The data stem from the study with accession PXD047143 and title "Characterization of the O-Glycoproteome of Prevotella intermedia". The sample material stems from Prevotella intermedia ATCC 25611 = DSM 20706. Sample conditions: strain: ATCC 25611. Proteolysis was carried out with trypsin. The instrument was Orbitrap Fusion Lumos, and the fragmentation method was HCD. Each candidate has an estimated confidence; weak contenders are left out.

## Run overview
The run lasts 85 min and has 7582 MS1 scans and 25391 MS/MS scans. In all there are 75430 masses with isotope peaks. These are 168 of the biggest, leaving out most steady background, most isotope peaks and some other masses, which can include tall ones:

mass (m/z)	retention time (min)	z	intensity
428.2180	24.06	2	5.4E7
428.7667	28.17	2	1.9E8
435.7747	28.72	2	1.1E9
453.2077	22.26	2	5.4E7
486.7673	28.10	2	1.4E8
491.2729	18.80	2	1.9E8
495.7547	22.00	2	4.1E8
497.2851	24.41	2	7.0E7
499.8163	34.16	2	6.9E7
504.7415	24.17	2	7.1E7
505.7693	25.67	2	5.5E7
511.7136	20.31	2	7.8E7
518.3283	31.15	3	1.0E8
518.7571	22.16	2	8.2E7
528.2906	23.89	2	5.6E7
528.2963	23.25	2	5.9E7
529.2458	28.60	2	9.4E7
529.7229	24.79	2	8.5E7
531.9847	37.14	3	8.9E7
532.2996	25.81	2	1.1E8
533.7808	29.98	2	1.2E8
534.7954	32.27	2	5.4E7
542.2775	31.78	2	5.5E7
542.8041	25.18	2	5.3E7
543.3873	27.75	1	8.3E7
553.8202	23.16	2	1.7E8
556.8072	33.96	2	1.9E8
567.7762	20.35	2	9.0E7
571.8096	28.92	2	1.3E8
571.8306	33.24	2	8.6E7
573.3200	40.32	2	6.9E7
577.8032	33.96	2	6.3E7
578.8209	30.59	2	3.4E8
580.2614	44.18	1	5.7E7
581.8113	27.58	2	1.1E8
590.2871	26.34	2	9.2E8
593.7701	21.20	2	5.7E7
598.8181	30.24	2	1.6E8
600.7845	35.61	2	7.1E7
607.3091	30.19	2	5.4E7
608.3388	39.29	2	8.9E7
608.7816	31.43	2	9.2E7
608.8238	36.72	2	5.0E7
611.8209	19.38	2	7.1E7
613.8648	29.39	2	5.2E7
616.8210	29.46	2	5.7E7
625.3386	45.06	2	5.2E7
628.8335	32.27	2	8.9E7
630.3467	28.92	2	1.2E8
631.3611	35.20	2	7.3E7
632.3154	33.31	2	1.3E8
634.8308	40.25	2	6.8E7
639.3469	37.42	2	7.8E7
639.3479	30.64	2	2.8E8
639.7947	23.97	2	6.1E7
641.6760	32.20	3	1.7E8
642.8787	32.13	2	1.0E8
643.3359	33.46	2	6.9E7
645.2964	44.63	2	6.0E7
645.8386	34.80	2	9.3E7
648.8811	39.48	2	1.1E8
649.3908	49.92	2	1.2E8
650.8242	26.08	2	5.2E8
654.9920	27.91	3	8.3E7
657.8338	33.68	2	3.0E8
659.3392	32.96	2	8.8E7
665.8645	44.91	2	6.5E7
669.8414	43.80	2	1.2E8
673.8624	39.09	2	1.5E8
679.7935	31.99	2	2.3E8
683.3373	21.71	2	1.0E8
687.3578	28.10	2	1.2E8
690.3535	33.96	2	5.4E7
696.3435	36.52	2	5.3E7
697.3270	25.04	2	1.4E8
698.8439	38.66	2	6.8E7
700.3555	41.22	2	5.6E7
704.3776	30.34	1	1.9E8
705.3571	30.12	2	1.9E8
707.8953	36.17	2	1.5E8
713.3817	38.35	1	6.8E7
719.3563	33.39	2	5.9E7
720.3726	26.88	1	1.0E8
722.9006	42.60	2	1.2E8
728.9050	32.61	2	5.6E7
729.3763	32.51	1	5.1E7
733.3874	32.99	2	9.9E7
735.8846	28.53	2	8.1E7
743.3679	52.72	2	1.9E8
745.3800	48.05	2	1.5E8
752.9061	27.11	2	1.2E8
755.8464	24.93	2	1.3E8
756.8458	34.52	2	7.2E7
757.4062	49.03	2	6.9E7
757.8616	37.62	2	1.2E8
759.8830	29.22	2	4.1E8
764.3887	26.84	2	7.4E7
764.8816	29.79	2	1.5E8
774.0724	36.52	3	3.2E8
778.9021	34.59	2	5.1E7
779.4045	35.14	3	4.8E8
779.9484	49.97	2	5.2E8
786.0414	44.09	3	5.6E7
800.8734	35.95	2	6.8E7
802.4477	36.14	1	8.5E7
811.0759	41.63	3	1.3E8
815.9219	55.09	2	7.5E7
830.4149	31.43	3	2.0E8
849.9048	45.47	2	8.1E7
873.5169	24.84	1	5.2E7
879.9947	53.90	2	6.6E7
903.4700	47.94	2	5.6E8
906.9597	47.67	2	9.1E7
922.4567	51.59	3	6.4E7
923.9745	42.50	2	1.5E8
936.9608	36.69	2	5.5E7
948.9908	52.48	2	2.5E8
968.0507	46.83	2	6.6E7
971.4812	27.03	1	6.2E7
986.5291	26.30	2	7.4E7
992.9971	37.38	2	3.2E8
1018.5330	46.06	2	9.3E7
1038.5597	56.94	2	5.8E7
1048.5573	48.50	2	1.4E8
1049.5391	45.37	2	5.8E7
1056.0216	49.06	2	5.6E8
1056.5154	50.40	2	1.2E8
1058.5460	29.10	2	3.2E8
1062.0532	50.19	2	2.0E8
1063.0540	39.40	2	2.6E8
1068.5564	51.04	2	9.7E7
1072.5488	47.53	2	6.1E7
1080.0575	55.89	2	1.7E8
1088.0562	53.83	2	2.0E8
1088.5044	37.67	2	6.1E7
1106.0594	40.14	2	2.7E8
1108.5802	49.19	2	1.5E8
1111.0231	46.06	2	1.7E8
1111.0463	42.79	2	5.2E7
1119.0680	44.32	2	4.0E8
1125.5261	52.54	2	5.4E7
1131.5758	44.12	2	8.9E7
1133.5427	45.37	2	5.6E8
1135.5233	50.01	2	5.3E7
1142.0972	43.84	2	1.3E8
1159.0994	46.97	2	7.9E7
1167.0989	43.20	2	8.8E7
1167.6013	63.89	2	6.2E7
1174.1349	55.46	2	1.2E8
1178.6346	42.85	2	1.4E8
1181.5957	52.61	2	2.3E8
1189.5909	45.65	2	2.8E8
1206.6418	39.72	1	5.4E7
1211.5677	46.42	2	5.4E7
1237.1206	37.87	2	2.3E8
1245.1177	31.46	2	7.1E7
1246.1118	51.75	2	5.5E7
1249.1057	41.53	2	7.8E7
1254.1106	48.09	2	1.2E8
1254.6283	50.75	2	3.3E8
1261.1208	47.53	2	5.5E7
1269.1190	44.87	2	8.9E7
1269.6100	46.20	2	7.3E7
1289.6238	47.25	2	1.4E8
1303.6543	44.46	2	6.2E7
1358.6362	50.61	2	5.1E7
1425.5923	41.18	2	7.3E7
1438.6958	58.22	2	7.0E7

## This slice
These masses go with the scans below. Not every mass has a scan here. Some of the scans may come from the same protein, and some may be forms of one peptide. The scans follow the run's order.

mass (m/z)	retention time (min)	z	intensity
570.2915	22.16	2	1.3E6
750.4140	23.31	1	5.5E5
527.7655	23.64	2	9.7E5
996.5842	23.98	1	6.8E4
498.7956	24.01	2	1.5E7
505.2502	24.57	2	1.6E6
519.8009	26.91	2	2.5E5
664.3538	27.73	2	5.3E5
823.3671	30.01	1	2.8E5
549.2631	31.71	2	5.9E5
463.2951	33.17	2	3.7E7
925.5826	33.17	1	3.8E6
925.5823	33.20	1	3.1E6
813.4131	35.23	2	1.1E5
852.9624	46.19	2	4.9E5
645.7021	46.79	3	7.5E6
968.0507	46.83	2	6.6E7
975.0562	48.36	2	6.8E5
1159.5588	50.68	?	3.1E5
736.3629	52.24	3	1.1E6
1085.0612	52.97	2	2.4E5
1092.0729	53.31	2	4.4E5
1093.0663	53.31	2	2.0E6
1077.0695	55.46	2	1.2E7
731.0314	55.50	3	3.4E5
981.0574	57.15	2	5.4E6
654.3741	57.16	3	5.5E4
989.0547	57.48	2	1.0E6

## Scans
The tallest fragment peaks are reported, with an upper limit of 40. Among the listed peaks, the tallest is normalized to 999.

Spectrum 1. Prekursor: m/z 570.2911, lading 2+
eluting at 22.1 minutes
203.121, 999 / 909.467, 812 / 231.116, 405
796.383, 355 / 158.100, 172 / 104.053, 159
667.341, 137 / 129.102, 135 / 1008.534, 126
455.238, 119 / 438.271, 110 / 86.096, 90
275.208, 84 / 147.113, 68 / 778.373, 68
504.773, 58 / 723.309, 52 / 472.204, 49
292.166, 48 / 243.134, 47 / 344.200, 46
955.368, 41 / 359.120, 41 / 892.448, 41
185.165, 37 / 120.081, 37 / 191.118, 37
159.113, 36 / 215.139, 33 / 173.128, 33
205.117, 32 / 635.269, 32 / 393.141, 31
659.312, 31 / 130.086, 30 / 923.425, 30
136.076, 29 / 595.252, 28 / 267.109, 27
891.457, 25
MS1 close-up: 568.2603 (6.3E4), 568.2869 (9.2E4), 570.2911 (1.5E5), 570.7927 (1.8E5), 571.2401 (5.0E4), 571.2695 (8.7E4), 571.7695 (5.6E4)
Peptide call: MVIENDYKK, probability 0.99
Source protein: a variant or close relative of TetR family transcriptional regulator (CTM53_11060, A0AAJ3RPA5)
Explained peaks: 86.10: Imm-L/I | 104.05: Imm-M | 129.10: y1-H2O | 130.09: y1-NH3 | 136.08: Imm-Y | 147.11: y1 | 203.12: a2 | 215.14: int. IE-CO | 231.12: b2 | 243.13: int. IE | 275.21: y2 | 292.17: int. YK | 344.20: b3 | 359.12: int. END | 393.14: int. NDY | 438.27: y3 | 455.24: y7²⁺ | 472.20: int. IEND | 504.77: y8²⁺ | 667.34: y5 | 778.37: y6-H2O | 796.38: y6 | 891.46: y7-H2O | 892.45: y7-NH3 | 909.47: y7 | 1008.53: y8

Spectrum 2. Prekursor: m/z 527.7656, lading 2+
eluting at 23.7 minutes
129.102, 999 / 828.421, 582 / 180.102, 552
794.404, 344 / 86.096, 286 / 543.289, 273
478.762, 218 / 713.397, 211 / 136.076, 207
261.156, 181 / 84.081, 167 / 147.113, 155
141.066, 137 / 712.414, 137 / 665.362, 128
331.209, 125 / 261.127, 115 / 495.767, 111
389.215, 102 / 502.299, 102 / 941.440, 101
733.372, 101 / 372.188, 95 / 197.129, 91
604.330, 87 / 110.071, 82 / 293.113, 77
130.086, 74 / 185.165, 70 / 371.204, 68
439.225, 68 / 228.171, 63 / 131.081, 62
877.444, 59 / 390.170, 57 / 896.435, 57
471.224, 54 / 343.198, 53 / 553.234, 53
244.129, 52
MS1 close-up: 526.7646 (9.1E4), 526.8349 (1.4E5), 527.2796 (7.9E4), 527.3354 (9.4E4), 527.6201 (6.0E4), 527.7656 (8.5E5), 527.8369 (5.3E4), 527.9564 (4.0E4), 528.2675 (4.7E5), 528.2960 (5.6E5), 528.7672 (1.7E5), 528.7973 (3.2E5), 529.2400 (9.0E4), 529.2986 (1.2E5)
Peptide call: LM[Oxidation]EYIQNK, probability 0.99
Source protein: TetR family transcriptional regulator (CTM53_11060, A0AAJ3RPA5)
Explained peaks: 84.08: Imm-K-NH3 | 86.10: Imm-L/I | 129.10: y1-H2O | 130.09: y1-NH3 | 136.08: Imm-Y | 147.11: y1 | 197.13: b2-CH4SO | 244.13: y2-NH3 | 261.13: b2 | 261.16: y2 | 371.20: y3-H2O | 372.19: y3-NH3 | 389.22: y3 | 390.17: b3 | 439.23: y7-CH4SO²⁺ | 471.22: y7²⁺ | 495.77: prec-CH4SO²⁺ | 502.30: y4 | 553.23: b4 | 665.36: y5 | 794.40: y6 | 877.44: y7-CH4SO | 941.44: y7
Apparently also in the isolation window: VKDGLPDGVR (2+, m/z 528.30): 228.17: b2 | 331.21: y3 | 343.20: b3 | 543.29: y5 | 713.40: y7 | 828.42: y8

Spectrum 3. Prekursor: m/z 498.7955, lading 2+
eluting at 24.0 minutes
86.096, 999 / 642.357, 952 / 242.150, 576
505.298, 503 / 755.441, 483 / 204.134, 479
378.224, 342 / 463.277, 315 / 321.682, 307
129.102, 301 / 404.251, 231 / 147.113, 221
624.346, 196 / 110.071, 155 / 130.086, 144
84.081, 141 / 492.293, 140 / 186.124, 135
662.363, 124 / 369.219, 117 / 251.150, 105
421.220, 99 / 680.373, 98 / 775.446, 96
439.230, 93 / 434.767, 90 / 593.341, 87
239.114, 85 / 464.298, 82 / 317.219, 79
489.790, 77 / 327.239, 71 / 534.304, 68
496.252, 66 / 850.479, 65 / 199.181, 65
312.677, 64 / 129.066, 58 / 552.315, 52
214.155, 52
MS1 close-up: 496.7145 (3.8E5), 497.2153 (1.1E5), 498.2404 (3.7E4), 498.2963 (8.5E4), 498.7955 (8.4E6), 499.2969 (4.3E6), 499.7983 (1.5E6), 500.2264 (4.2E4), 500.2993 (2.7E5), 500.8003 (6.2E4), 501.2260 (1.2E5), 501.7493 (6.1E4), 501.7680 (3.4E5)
Peptide call: AGIIHTSIGK, probability 0.99
Source protein: Large ribosomal subunit protein uL1 (rplA, A0A0H5B650)
Explained peaks: 84.08: Imm-K-NH3 | 86.10: Imm-L/I | 110.07: Imm-H | 129.07: b2 | 129.10: y1-H2O | 130.09: y1-NH3 | 147.11: y1 | 186.12: y2-H2O | 204.13: y2 | 214.16: a3 | 239.11: int. HT | 242.15: b3 | 251.15: int. IH | 312.68: y6-H2O²⁺ | 317.22: y3 | 321.68: y6²⁺ | 369.22: y7-H2O²⁺ | 378.22: y7²⁺ | 404.25: y4 | 434.77: y8²⁺ | 439.23: int. IHTS | 463.28: y9²⁺ | 464.30: a5 | 489.79: prec-H2O²⁺ | 492.29: b5 | 505.30: y5 | 593.34: b6 | 624.35: y6-H2O | 642.36: y6 | 662.36: b7-H2O | 680.37: b7 | 755.44: y7 | 775.45: b8-H2O | 850.48: b9

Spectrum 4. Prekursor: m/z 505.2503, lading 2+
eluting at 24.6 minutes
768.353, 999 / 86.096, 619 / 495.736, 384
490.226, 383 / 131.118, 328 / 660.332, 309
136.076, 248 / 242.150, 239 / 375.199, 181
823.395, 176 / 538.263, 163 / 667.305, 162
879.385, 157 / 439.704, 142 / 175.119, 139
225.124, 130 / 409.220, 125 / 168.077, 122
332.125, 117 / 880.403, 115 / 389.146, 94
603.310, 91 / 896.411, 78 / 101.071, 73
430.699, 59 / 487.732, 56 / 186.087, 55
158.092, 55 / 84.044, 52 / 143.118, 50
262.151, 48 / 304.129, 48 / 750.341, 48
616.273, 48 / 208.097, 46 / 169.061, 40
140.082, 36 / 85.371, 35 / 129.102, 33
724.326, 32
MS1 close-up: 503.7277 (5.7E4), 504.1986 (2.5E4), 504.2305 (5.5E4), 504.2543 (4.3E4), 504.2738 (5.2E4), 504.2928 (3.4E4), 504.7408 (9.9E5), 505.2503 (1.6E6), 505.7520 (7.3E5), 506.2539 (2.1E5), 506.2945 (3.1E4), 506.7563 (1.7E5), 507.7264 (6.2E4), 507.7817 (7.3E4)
Peptide call: LQTEEFSR, probability 0.99
Source protein: TetR family transcriptional regulator (CTM53_11060, A0AAJ3RPA5)
Explained peaks: 84.04: Imm-E-H2O | 86.10: Imm-L/I | 101.07: Imm-Q | 158.09: y1-NH3 | 175.12: y1 | 225.12: b2-NH3 | 242.15: b2 | 262.15: y2 | 409.22: y3 | 439.70: y7-H2O²⁺ | 538.26: y4 | 667.31: y5 | 750.34: y6-H2O | 768.35: y6 | 879.39: y7-NH3 | 896.41: y7
Apparently also in the isolation window: QGYGIDAER (2+, m/z 504.74): 186.09: b2 | 375.20: y3 | 490.23: y4 | 603.31: y5 | 660.33: y6 | 823.40: y7

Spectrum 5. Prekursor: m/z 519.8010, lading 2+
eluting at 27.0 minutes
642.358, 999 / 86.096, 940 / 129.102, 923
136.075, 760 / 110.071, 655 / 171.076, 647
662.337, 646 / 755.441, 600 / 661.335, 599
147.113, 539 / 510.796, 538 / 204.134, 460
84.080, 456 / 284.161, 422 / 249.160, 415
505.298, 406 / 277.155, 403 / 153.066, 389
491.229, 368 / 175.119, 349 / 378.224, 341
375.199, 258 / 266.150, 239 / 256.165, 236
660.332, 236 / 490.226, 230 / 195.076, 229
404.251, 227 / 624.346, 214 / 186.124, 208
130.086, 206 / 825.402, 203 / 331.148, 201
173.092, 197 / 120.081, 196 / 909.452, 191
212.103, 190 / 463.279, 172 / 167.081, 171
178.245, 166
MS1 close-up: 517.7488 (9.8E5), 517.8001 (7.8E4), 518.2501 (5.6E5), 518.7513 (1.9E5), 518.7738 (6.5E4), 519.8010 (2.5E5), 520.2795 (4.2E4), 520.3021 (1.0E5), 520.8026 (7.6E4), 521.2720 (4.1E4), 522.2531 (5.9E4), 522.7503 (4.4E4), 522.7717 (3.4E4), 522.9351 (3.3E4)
Compared with scan 3, this peptide measures about 42.01 Da heavier. Recurring here: scan 3's y1, y2, y4, y5, y6, y7, y7²⁺ and y9²⁺. Shifted by that mass: scan 3's b2 to 171.08, b3 to 284.16.
Peptide call: [Acetyl]-AGIIHTSIGK, probability 0.90
Source protein: Large ribosomal subunit protein uL1 (rplA, A0A0H5B650)
Explained peaks: 84.08: Imm-K-NH3 | 86.10: Imm-L/I | 110.07: Imm-H | 129.10: y1-H2O | 130.09: y1-NH3 | 147.11: y1 | 153.07: b2-H2O | 171.08: b2 | 186.12: y2-H2O | 204.13: y2 | 256.17: a3 | 266.15: b3-H2O | 284.16: b3 | 378.22: y7²⁺ | 404.25: y4 | 463.28: y9²⁺ | 505.30: y5 | 510.80: prec-H2O²⁺ | 624.35: y6-H2O | 642.36: y6 | 755.44: y7

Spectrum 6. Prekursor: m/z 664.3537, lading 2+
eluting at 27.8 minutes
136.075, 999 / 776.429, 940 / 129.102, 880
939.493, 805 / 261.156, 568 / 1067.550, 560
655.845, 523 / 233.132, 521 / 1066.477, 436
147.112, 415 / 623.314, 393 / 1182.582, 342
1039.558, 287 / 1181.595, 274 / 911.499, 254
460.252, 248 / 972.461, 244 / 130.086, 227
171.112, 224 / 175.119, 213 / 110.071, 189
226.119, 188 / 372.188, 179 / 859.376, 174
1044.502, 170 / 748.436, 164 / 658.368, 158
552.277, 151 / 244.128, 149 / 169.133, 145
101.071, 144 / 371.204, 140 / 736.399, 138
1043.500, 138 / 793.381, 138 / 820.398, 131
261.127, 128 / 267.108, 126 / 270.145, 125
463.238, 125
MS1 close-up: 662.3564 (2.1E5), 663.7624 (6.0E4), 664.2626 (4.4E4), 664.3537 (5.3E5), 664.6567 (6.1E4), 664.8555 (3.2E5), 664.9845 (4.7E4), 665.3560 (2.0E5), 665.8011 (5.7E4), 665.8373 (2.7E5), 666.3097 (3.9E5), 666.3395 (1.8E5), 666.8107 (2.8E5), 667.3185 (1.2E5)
Peptide call: RTLYEIYQNK, probability 0.90
Source protein: TetR family transcriptional regulator (CTM53_11060, A0AAJ3RPA5)
Explained peaks: 101.07: Imm-Q | 129.10: y1-H2O | 130.09: y1-NH3 | 136.08: Imm-Y | 147.11: y1 | 244.13: y2-NH3 | 261.16: y2 | 371.20: y3-H2O | 372.19: y3-NH3 | 552.28: y4 | 655.85: prec-NH3²⁺ | 748.44: a6 | 776.43: b6 | 911.50: a7 | 939.49: b7 | 1039.56: a8 | 1067.55: b8 | 1181.60: b9

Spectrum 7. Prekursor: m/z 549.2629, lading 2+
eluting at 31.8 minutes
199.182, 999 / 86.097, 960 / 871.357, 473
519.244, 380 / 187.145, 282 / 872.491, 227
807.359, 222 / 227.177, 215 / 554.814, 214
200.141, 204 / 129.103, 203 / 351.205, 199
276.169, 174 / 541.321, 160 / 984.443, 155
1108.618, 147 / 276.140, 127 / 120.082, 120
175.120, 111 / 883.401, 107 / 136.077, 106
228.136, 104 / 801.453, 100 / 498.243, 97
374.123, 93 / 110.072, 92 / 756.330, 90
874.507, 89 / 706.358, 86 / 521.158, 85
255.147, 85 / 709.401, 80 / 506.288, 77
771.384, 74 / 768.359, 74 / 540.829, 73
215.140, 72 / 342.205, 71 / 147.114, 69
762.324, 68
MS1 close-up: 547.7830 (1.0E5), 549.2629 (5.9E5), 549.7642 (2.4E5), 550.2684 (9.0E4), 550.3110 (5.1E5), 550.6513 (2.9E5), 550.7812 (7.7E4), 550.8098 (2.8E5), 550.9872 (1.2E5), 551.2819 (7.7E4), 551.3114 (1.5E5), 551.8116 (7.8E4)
Peptide call: LLDEEM[Oxidation]KGF, probability 0.99
Source protein: TetR family transcriptional regulator (CTM53_11060, A0AAJ3RPA5)
Explained peaks: 86.10: Imm-L/I | 120.08: Imm-F | 199.18: a2 | 227.18: b2 | 276.14: int. M[Oxidation]K | 342.21: b3 | 351.21: y3 | 374.12: int. DEE | 498.24: y4 | 521.16: int. DEEM[Oxidation] | 756.33: y6 | 807.36: y7-CH4SO | 871.36: y7 | 984.44: y8

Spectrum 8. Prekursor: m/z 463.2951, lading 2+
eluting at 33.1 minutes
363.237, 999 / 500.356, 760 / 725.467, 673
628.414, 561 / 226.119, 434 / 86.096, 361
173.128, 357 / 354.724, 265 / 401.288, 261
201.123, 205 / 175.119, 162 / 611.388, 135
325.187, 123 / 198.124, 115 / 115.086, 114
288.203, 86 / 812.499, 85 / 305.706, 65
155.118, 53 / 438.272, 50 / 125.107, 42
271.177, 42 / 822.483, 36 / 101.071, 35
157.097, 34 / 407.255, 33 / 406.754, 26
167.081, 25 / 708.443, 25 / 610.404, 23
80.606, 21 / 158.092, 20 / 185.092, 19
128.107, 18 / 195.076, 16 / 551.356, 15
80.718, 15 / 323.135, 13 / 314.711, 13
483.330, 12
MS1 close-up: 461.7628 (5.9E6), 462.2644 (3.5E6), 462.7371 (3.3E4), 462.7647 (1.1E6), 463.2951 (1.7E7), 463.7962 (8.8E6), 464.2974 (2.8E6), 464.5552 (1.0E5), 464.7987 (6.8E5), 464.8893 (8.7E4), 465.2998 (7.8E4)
Peptide call: LSPQVILR, probability 0.99
Source protein: Crp/Fnr family transcriptional regulator (CLI71_08375, A0A0H5B0K2)
Explained peaks: 86.10: Imm-L/I | 101.07: Imm-Q | 157.10: int. SP-CO | 158.09: y1-NH3 | 167.08: int. SP-H2O | 173.13: a2 | 175.12: y1 | 185.09: int. SP | 198.12: int. PQ-CO | 201.12: b2 | 226.12: int. PQ | 271.18: y2-NH3 | 288.20: y2 | 314.71: y5²⁺ | 325.19: int. PQV | 354.72: y6-NH3²⁺ | 363.24: y6²⁺ | 401.29: y3 | 406.75: y7²⁺ | 438.27: int. PQVI | 483.33: y4-NH3 | 500.36: y4 | 551.36: int. PQVIL | 611.39: y5-NH3 | 628.41: y5 | 708.44: y6-NH3 | 725.47: y6 | 812.50: y7

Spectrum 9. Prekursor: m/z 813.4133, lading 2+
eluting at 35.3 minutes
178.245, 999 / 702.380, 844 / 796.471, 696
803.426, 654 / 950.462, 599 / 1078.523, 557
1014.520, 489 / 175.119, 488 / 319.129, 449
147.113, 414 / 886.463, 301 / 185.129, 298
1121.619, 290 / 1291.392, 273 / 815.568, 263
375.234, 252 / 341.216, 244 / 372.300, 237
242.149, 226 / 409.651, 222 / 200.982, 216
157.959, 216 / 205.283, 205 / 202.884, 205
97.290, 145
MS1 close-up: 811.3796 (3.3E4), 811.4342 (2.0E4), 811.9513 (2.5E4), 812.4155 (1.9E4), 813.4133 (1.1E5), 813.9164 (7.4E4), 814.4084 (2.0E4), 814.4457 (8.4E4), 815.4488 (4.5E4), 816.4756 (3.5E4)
Peptide call: IASYLQM[Oxidation]TPETLSR, probability 0.99
Source protein: Crp/Fnr family transcriptional regulator (CLI71_08375, A0A0H5B0K2)
Explained peaks: 175.12: y1 | 185.13: b2 | 375.23: y3 | 702.38: y6 | 803.43: y7 | 886.46: y8-CH4SO | 950.46: y8 | 1014.52: y9-CH4SO | 1078.52: y9

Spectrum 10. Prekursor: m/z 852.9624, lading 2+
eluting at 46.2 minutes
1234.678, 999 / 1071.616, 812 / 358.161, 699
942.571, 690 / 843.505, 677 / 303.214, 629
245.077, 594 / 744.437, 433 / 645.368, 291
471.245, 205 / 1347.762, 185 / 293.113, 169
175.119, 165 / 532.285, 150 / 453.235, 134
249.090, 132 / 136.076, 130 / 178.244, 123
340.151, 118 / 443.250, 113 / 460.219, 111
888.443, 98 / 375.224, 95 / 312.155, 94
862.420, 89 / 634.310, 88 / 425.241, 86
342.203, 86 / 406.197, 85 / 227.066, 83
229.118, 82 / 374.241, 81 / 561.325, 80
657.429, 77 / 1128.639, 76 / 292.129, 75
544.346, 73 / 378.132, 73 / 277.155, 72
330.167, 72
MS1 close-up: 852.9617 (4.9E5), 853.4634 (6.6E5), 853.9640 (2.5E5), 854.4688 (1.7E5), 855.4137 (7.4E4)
Peptide call: EDLLYEVVVLNDKR, probability 0.99
Source protein: TetR family transcriptional regulator (CTM53_11060, A0AAJ3RPA5)
Explained peaks: 136.08: Imm-Y | 175.12: y1 | 227.07: b2-H2O | 229.12: int. DL | 245.08: b2 | 277.16: int. LY | 293.11: int. YE | 303.21: y2 | 330.17: a3 | 340.15: b3-H2O | 342.20: int. DLL | 358.16: b3 | 406.20: int. LYE | 443.25: a4 | 453.24: b4-H2O | 471.25: b4 | 532.29: y4 | 634.31: b5 | 645.37: y5 | 744.44: y6 | 843.51: y7 | 862.42: b7 | 942.57: y8 | 1071.62: y9 | 1234.68: y10 | 1347.76: y11
Apparently also in the isolation window: M[Oxidation]TEAQWDAVIAVNLK (2+, m/z 852.94): 249.09: b2 | 374.24: y3 | 378.13: b3 | 544.35: y5 | 657.43: y6 | 1128.64: y10

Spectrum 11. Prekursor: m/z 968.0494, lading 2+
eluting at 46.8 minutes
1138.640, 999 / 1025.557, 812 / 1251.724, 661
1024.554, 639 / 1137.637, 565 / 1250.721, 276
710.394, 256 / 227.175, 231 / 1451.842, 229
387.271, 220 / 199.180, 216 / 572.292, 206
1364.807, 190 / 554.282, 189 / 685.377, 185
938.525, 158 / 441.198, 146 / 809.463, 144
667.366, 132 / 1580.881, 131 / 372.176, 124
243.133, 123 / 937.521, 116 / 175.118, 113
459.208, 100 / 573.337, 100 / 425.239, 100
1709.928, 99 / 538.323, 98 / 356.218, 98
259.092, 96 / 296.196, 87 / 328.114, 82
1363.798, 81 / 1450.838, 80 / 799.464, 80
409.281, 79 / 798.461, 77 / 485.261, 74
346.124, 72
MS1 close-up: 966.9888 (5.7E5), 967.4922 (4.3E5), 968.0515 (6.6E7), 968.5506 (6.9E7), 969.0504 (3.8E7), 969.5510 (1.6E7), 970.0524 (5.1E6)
Peptide call: ILEESLIISQVHADLVR, probability 0.99
Source protein: Crp/Fnr family transcriptional regulator (CLI71_08375, A0A0H5B0K2)
Explained peaks: 175.12: y1 | 199.18: a2 | 227.18: b2 | 243.13: int. LE | 259.09: int. EE | 328.11: int. EES-H2O | 346.12: int. EES | 356.22: b3 | 372.18: int. LEE | 387.27: y3 | 459.21: int. LEES | 485.26: b4 | 554.28: b5-H2O | 572.29: b5 | 573.34: y5 | 667.37: b6-H2O | 685.38: b6 | 710.39: y6 | 798.46: b7 | 809.46: y7 | 937.52: y8 | 1024.55: y9 | 1025.56: y9 isotope | 1137.64: y10 | 1250.72: y11 | 1363.80: y12 | 1450.84: y13

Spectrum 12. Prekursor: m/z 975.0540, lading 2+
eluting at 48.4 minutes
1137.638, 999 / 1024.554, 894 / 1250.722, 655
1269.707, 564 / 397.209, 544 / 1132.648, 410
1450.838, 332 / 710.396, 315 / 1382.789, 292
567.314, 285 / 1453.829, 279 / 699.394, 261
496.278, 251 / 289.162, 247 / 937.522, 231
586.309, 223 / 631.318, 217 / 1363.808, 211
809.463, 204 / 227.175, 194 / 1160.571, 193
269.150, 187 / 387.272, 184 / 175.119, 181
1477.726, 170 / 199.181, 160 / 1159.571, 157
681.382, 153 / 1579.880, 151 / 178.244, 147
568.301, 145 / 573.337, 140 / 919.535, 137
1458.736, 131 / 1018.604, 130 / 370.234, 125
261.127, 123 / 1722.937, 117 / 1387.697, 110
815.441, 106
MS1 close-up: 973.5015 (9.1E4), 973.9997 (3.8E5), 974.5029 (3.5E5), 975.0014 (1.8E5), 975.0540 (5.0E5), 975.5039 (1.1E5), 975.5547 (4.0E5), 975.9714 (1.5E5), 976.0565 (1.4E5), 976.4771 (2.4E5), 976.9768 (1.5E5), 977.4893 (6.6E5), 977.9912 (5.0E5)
Compared with scan 11, this peptide measures about 14.01 Da heavier. Shared peaks include that scan's y6, y7, y8, y9, y10, y11, y12 and y13. Moved by the same mass: that scan's b3 to 370.23, b5 to 586.31, b6 to 699.39.
Peptide call: ILE[Methyl]ESLIISQVHADLVR, probability 0.90
Source protein: Crp/Fnr family transcriptional regulator (CLI71_08375, A0A0H5B0K2)
Explained peaks: 175.12: y1 | 199.18: a2 | 227.18: b2 | 370.23: b3 | 387.27: y3 | 568.30: b5-H2O | 573.34: y5 | 586.31: b5 | 681.38: b6-H2O | 699.39: b6 | 710.40: y6 | 809.46: y7 | 937.52: y8 | 1024.55: y9 | 1137.64: y10 | 1250.72: y11 | 1363.81: y12 | 1450.84: y13 | 1579.88: y14 | 1722.94: y15

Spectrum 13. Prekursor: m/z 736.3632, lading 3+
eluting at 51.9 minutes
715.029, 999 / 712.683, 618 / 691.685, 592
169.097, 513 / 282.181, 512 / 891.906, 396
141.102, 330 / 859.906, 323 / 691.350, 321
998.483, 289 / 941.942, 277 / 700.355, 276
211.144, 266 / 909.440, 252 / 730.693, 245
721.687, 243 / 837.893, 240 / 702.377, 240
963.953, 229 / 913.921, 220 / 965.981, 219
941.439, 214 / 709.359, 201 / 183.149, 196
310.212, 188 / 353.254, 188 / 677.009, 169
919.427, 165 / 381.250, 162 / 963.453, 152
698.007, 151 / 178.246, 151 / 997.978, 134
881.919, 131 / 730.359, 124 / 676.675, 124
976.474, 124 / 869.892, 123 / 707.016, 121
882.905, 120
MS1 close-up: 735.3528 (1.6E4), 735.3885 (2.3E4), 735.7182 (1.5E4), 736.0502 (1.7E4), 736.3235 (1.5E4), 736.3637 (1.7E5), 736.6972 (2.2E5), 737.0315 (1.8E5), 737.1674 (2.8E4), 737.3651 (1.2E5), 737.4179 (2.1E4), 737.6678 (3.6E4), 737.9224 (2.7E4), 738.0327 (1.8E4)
Peptide call: no confident match

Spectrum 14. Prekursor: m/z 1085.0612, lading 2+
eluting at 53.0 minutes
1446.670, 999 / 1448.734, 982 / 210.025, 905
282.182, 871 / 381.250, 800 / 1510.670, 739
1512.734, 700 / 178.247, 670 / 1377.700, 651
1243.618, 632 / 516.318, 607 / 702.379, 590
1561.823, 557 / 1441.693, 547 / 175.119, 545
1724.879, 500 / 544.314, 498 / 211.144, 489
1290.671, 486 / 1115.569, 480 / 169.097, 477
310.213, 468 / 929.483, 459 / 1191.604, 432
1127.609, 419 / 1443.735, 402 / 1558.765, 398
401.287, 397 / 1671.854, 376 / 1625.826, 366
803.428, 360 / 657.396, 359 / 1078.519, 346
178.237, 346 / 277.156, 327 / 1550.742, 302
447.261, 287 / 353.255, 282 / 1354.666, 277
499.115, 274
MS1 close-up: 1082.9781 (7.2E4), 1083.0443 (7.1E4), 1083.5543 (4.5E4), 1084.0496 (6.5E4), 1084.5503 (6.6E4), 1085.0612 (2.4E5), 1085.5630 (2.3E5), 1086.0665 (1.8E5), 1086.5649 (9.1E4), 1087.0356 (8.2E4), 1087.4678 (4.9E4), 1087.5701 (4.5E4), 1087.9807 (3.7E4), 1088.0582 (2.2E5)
Compared with scan 9, the neutral mass is about 543.30 Da heavier. Shared peaks include scan 9's y1, y6, y7 and y9.
Peptide call: APLVYIASYLQM[Oxidation]TPETLSR, probability 0.90
Source protein: Crp/Fnr family transcriptional regulator (CLI71_08375, A0A0H5B0K2)
Explained peaks: 169.10: b2 | 175.12: y1 | 282.18: b3 | 310.21: int. PLV | 353.26: a4 | 381.25: b4 | 447.26: int. VYIA | 516.32: a5 | 544.31: b5 | 657.40: b6 | 702.38: y6 | 803.43: y7 | 1078.52: y9 | 1127.61: y10-CH4SO | 1191.60: y10 | 1290.67: y11-CH4SO | 1354.67: y11 | 1377.70: y12-CH4SO | 1441.69: y12 | 1448.73: y13-CH4SO | 1512.73: y13 | 1561.82: y14-CH4SO | 1625.83: y14 | 1724.88: y15-CH4SO

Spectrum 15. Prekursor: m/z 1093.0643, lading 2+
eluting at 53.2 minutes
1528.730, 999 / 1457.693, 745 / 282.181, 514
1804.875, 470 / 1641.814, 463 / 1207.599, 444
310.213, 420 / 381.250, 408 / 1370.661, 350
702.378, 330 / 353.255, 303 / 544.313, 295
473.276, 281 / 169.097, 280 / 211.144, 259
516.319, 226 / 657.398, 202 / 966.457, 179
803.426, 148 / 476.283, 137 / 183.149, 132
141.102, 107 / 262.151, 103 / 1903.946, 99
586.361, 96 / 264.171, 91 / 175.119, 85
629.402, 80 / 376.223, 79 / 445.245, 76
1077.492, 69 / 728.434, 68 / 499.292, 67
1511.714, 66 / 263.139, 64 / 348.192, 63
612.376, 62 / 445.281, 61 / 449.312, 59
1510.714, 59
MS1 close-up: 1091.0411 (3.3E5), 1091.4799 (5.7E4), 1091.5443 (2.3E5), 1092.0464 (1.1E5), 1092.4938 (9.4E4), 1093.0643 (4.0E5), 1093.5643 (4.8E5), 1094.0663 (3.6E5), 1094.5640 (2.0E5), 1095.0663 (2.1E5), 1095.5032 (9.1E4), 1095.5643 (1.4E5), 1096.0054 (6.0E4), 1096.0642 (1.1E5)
Against scan 14, this peptide measures about 16.01 Da heavier. The peaks in common include scan 14's b2, b3, b4, b5, b6, y1, y6 and y7. Shifted by that mass: that scan's y10 to 1207.60, y11 to 1370.66, y12 to 1457.69, y13 to 1528.73, y14 to 1641.81.
Peptide call: APLVYIASYLQM[Dioxidation]TPETLSR, probability 0.90
Source protein: Crp/Fnr family transcriptional regulator (CLI71_08375, A0A0H5B0K2)
Explained peaks: 141.10: a2 | 169.10: b2 | 175.12: y1 | 183.15: int. PL-CO | 211.14: int. PL | 262.15: y2 | 263.14: int. VY | 264.17: b3-H2O | 282.18: b3 | 310.21: int. PLV | 348.19: int. YIA | 353.26: a4 | 376.22: int. LVY | 381.25: b4 | 473.28: int. PLVY | 476.28: y4 | 516.32: a5 | 544.31: b5 | 586.36: int. PLVYI | 629.40: a6 | 657.40: b6 | 702.38: y6 | 728.43: b7 | 803.43: y7 | 966.46: y8 | 1077.49: y9-NH3 | 1207.60: y10 | 1370.66: y11 | 1457.69: y12 | 1510.71: y13-H2O | 1511.71: y13-NH3 | 1528.73: y13 | 1641.81: y14 | 1804.88: y15 | 1903.95: y16

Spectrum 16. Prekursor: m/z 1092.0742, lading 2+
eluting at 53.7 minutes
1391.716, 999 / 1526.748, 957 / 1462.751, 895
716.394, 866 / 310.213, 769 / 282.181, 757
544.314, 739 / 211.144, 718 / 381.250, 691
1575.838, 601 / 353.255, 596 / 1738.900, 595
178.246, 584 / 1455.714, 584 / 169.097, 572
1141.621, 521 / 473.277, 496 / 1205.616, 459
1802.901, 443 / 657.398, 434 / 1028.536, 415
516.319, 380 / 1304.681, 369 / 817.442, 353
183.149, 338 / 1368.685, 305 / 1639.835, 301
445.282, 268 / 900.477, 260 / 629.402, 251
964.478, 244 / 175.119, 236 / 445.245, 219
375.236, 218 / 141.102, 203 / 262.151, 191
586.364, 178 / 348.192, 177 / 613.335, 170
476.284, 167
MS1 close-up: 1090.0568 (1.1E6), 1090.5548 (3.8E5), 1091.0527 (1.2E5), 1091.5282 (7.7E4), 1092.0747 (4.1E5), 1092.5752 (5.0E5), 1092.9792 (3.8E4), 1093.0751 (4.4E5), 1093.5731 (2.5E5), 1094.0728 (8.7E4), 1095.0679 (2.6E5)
Against scan 14, this peptide measures about 14.03 Da heavier. The peaks in common include that scan's b2, b3, b4, b5, b6 and y1. Shifted by that mass: scan 14's y6 to 716.39, y7 to 817.44, y10 to 1205.62, y11 to 1368.69, y12 to 1455.71.
Peptide call: APLVYIASYLQM[Oxidation]TPE[Methyl]TLSR, probability 0.90
Source protein: Crp/Fnr family transcriptional regulator (CLI71_08375, A0A0H5B0K2)
Explained peaks: 141.10: a2 | 169.10: b2 | 175.12: y1 | 183.15: int. PL-CO | 211.14: int. PL | 262.15: y2 | 282.18: b3 | 310.21: int. PLV | 348.19: int. YIA | 353.26: a4 | 375.24: y3 | 381.25: b4 | 473.28: int. PLVY | 476.28: y4 | 516.32: a5 | 544.31: b5 | 586.36: int. PLVYI | 629.40: a6 | 657.40: b6 | 716.39: y6 | 817.44: y7 | 900.48: y8-CH4SO | 964.48: y8 | 1028.54: y9-CH4SO | 1141.62: y10-CH4SO | 1205.62: y10 | 1304.68: y11-CH4SO | 1368.69: y11 | 1391.72: y12-CH4SO | 1455.71: y12 | 1462.75: y13-CH4SO | 1526.75: y13 | 1575.84: y14-CH4SO | 1639.84: y14 | 1738.90: y15-CH4SO | 1802.90: y15

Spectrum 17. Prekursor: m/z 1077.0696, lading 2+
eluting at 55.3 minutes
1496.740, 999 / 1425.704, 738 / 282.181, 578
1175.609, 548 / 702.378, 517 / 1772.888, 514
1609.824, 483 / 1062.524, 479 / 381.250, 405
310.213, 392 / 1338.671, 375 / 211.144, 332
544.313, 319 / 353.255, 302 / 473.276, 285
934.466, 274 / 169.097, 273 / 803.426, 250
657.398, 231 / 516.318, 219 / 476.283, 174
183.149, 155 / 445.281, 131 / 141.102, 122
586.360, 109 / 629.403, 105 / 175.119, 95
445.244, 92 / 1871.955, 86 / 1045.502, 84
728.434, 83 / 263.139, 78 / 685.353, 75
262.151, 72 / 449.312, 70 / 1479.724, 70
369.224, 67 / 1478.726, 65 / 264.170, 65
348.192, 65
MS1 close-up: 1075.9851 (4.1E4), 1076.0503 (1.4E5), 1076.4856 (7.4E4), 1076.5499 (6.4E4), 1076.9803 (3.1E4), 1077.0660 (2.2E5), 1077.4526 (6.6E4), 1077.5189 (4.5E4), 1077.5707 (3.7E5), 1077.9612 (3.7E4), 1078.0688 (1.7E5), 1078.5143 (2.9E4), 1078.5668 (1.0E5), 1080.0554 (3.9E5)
Against scan 14, the neutral mass is about 15.98 Da lighter. Shared peaks include that scan's b2, b3, b4, b5, b6, y1, y6 and y7. Moved by the same mass: that scan's y9 to 1062.52, y10 to 1175.61, y11 to 1338.67, y12 to 1425.70, y13 to 1496.74.
Peptide call: APLVYIASYLQMTPETLSR, probability 0.99
Source protein: Crp/Fnr family transcriptional regulator (CLI71_08375, A0A0H5B0K2)
Explained peaks: 141.10: a2 | 169.10: b2 | 175.12: y1 | 183.15: int. PL-CO | 211.14: int. PL | 262.15: y2 | 263.14: int. VY | 264.17: b3-H2O | 282.18: b3 | 310.21: int. PLV | 348.19: int. YIA | 353.26: a4 | 381.25: b4 | 473.28: int. PLVY | 476.28: y4 | 516.32: a5 | 544.31: b5 | 586.36: int. PLVYI | 629.40: a6 | 657.40: b6 | 685.35: y6-NH3 | 702.38: y6 | 728.43: b7 | 803.43: y7 | 934.47: y8 | 1045.50: y9-NH3 | 1062.52: y9 | 1175.61: y10 | 1338.67: y11 | 1425.70: y12 | 1478.73: y13-H2O | 1479.72: y13-NH3 | 1496.74: y13 | 1609.82: y14 | 1772.89: y15 | 1871.96: y16

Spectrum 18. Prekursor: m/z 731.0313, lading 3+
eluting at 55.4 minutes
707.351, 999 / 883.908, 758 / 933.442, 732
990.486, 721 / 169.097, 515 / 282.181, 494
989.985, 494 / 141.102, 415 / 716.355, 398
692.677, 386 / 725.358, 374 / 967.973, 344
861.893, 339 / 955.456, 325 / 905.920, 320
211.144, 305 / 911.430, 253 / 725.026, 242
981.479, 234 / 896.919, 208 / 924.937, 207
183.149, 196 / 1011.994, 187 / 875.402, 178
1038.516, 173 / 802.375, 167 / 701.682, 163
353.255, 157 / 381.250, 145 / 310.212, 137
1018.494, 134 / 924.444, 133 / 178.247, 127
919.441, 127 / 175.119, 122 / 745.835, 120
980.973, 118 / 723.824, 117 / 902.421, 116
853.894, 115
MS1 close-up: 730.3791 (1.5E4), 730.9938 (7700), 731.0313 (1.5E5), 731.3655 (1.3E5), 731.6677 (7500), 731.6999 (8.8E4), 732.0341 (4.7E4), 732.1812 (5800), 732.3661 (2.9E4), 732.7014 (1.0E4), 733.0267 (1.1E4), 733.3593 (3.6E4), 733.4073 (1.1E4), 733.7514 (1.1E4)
Peptide call: unassigned

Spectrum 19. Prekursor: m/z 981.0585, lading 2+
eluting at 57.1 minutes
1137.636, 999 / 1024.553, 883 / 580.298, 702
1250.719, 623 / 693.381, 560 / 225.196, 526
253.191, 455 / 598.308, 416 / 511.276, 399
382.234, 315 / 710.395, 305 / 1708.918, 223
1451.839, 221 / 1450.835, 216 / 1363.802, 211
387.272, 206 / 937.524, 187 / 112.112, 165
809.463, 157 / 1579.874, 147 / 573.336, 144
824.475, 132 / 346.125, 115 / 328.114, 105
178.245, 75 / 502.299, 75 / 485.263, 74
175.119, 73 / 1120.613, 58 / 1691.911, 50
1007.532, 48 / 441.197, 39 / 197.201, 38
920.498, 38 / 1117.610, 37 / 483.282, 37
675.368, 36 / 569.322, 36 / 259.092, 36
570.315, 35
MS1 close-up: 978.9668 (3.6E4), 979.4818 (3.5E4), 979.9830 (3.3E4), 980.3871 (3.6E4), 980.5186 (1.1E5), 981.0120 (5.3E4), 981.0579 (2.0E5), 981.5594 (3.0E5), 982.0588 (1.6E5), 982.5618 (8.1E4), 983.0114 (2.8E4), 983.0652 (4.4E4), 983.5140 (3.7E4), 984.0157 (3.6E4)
Against scan 11, this peptide measures about 26.02 Da heavier. Recurring here: scan 11's y6, y7, y8, y9, y10, y11, y12 and y13. Moved by the same mass: that scan's b2 to 253.19, b3 to 382.23, b4 to 511.28, b5 to 598.31, b7 to 824.48.
Peptide call: [Delta:H(2)C(2)]-ILEESLIISQVHADLVR, probability 0.90
Source protein: Crp/Fnr family transcriptional regulator (CLI71_08375, A0A0H5B0K2)
Explained peaks: 112.11: a1 | 175.12: y1 | 225.20: a2 | 253.19: b2 | 259.09: int. EE | 328.11: int. EES-H2O | 346.13: int. EES | 382.23: b3 | 387.27: y3 | 483.28: a4 | 502.30: y4 | 511.28: b4 | 569.32: y10²⁺ | 570.32: a5 | 573.34: y5 | 580.30: b5-H2O | 598.31: b5 | 693.38: b6-H2O | 710.40: y6 | 809.46: y7 | 824.48: b7 | 920.50: y8-NH3 | 937.52: y8 | 1007.53: y9-NH3 | 1024.55: y9 | 1120.61: y10-NH3 | 1137.64: y10 | 1250.72: y11 | 1363.80: y12 | 1450.84: y13 | 1451.84: y13 isotope | 1579.87: y14 | 1691.91: y15-NH3 | 1708.92: y15

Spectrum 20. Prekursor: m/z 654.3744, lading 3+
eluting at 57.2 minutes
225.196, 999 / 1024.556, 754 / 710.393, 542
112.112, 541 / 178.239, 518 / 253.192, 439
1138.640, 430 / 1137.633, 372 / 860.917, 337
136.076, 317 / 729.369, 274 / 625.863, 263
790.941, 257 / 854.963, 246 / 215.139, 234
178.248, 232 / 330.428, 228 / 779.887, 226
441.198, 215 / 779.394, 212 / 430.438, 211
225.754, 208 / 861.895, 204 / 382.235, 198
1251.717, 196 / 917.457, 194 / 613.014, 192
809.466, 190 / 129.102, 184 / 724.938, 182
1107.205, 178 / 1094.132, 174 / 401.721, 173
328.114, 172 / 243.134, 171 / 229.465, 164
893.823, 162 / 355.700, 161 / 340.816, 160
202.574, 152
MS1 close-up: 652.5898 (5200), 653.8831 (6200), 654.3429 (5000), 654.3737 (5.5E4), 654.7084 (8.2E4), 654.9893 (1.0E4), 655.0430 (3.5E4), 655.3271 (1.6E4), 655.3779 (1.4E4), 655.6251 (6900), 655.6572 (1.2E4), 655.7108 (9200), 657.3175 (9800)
Peptide call: [Delta:H(2)C(2)]-ILEESLIISQVHADLVR, probability 0.30; else another sequence or form, probability 0.70
Source protein: Crp/Fnr family transcriptional regulator (CLI71_08375, A0A0H5B0K2), if the peptide is right
Explained peaks: 112.11: a1 | 215.14: int. LE-CO | 225.20: a2 | 243.13: int. LE | 253.19: b2 | 355.70: y6²⁺ | 382.24: b3 | 625.86: y11²⁺ | 710.39: y6 | 809.47: y7 | 854.96: y15²⁺ | 1024.56: y9 | 1137.63: y10 | 1138.64: y10 isotope | 1251.72: b11

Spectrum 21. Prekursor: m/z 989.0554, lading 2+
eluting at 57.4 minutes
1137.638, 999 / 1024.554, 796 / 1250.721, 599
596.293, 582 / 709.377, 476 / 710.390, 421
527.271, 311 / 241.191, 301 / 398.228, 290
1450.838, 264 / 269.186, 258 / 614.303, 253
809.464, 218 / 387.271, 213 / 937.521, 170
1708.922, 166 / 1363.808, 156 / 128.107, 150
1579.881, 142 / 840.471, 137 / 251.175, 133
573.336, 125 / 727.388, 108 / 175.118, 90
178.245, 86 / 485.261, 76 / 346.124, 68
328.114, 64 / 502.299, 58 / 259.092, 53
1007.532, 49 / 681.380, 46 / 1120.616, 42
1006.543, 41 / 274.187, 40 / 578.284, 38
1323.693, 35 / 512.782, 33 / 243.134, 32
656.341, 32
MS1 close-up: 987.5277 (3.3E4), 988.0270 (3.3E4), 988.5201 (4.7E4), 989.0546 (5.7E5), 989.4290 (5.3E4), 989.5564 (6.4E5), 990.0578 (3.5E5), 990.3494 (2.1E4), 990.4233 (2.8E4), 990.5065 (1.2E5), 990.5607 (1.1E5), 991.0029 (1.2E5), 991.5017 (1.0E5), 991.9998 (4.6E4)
Compared with scan 11, the neutral mass is about 42.01 Da heavier. Shared peaks include that scan's y6, y7, y8, y9, y10, y11, y12 and y13. Moved by the same mass: scan 11's b2 to 269.19, b3 to 398.23, b4 to 527.27, b5 to 614.30, b6 to 727.39.
Peptide call: [Acetyl]-ILEESLIISQVHADLVR, probability 0.90
Source protein: Crp/Fnr family transcriptional regulator (CLI71_08375, A0A0H5B0K2)
Explained peaks: 128.11: a1 | 175.12: y1 | 241.19: a2 | 243.13: int. LE | 251.18: b2-H2O | 259.09: int. EE | 269.19: b2 | 274.19: y2 | 328.11: int. EES-H2O | 346.12: int. EES | 387.27: y3 | 398.23: b3 | 502.30: y4 | 512.78: y9²⁺ | 527.27: b4 | 573.34: y5 | 596.29: b5-H2O | 614.30: b5 | 709.38: b6-H2O | 710.39: y6 | 727.39: b6 | 809.46: y7 | 840.47: b7 | 937.52: y8 | 1006.54: y9-H2O | 1007.53: y9-NH3 | 1024.55: y9 | 1120.62: y10-NH3 | 1137.64: y10 | 1250.72: y11 | 1363.81: y12 | 1450.84: y13 | 1579.88: y14 | 1708.92: y15

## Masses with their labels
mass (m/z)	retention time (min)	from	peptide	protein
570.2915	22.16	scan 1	MVIENDYKK	a variant or close relative of TetR family transcriptional regulator (A0AAJ3RPA5)
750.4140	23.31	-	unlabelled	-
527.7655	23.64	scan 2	LM[Oxidation]EYIQNK	TetR family transcriptional regulator (A0AAJ3RPA5)
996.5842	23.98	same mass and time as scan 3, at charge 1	AGIIHTSIGK	rplA
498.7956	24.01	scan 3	AGIIHTSIGK	rplA
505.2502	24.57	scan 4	LQTEEFSR	TetR family transcriptional regulator (A0AAJ3RPA5)
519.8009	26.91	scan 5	[Acetyl]-AGIIHTSIGK	rplA
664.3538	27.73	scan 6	RTLYEIYQNK	TetR family transcriptional regulator (A0AAJ3RPA5)
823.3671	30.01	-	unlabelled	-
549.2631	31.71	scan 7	LLDEEM[Oxidation]KGF	TetR family transcriptional regulator (A0AAJ3RPA5)
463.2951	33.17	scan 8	LSPQVILR	Crp/Fnr family transcriptional regulator (A0A0H5B0K2)
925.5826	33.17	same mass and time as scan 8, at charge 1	LSPQVILR	Crp/Fnr family transcriptional regulator (A0A0H5B0K2)
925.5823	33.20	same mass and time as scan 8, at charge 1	LSPQVILR	Crp/Fnr family transcriptional regulator (A0A0H5B0K2)
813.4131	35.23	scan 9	IASYLQM[Oxidation]TPETLSR	Crp/Fnr family transcriptional regulator (A0A0H5B0K2)
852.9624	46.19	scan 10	EDLLYEVVVLNDKR	TetR family transcriptional regulator (A0AAJ3RPA5)
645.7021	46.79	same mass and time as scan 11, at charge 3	ILEESLIISQVHADLVR	Crp/Fnr family transcriptional regulator (A0A0H5B0K2)
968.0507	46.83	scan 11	ILEESLIISQVHADLVR	Crp/Fnr family transcriptional regulator (A0A0H5B0K2)
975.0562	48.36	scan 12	ILE[Methyl]ESLIISQVHADLVR	Crp/Fnr family transcriptional regulator (A0A0H5B0K2)
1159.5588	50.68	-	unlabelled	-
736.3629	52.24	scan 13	unlabelled	-
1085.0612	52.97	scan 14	APLVYIASYLQM[Oxidation]TPETLSR	Crp/Fnr family transcriptional regulator (A0A0H5B0K2)
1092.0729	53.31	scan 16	APLVYIASYLQM[Oxidation]TPE[Methyl]TLSR	Crp/Fnr family transcriptional regulator (A0A0H5B0K2)
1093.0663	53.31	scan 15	APLVYIASYLQM[Dioxidation]TPETLSR	Crp/Fnr family transcriptional regulator (A0A0H5B0K2)
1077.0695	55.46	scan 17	APLVYIASYLQMTPETLSR	Crp/Fnr family transcriptional regulator (A0A0H5B0K2)
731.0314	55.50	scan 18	unlabelled	-
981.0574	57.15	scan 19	[Delta:H(2)C(2)]-ILEESLIISQVHADLVR	Crp/Fnr family transcriptional regulator (A0A0H5B0K2)
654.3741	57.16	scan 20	[Delta:H(2)C(2)]-ILEESLIISQVHADLVR (only a guess)	Crp/Fnr family transcriptional regulator (A0A0H5B0K2), if the peptide is right
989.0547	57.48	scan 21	[Acetyl]-ILEESLIISQVHADLVR	Crp/Fnr family transcriptional regulator (A0A0H5B0K2)

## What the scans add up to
- Scans 1, 2, 4, 6, 7 and 10: 6 peptides of TetR family transcriptional regulator (CTM53_11060, A0AAJ3RPA5) or of its close relatives.
- Scans 8, 9, 11, 12, 14, 15, 16, 17, 19 and 21: 4 peptides of Crp/Fnr family transcriptional regulator (CLI71_08375, A0A0H5B0K2). These scans cover residues 133-149 and 163-189 of its 197 residues. Scan 20 may belong here too.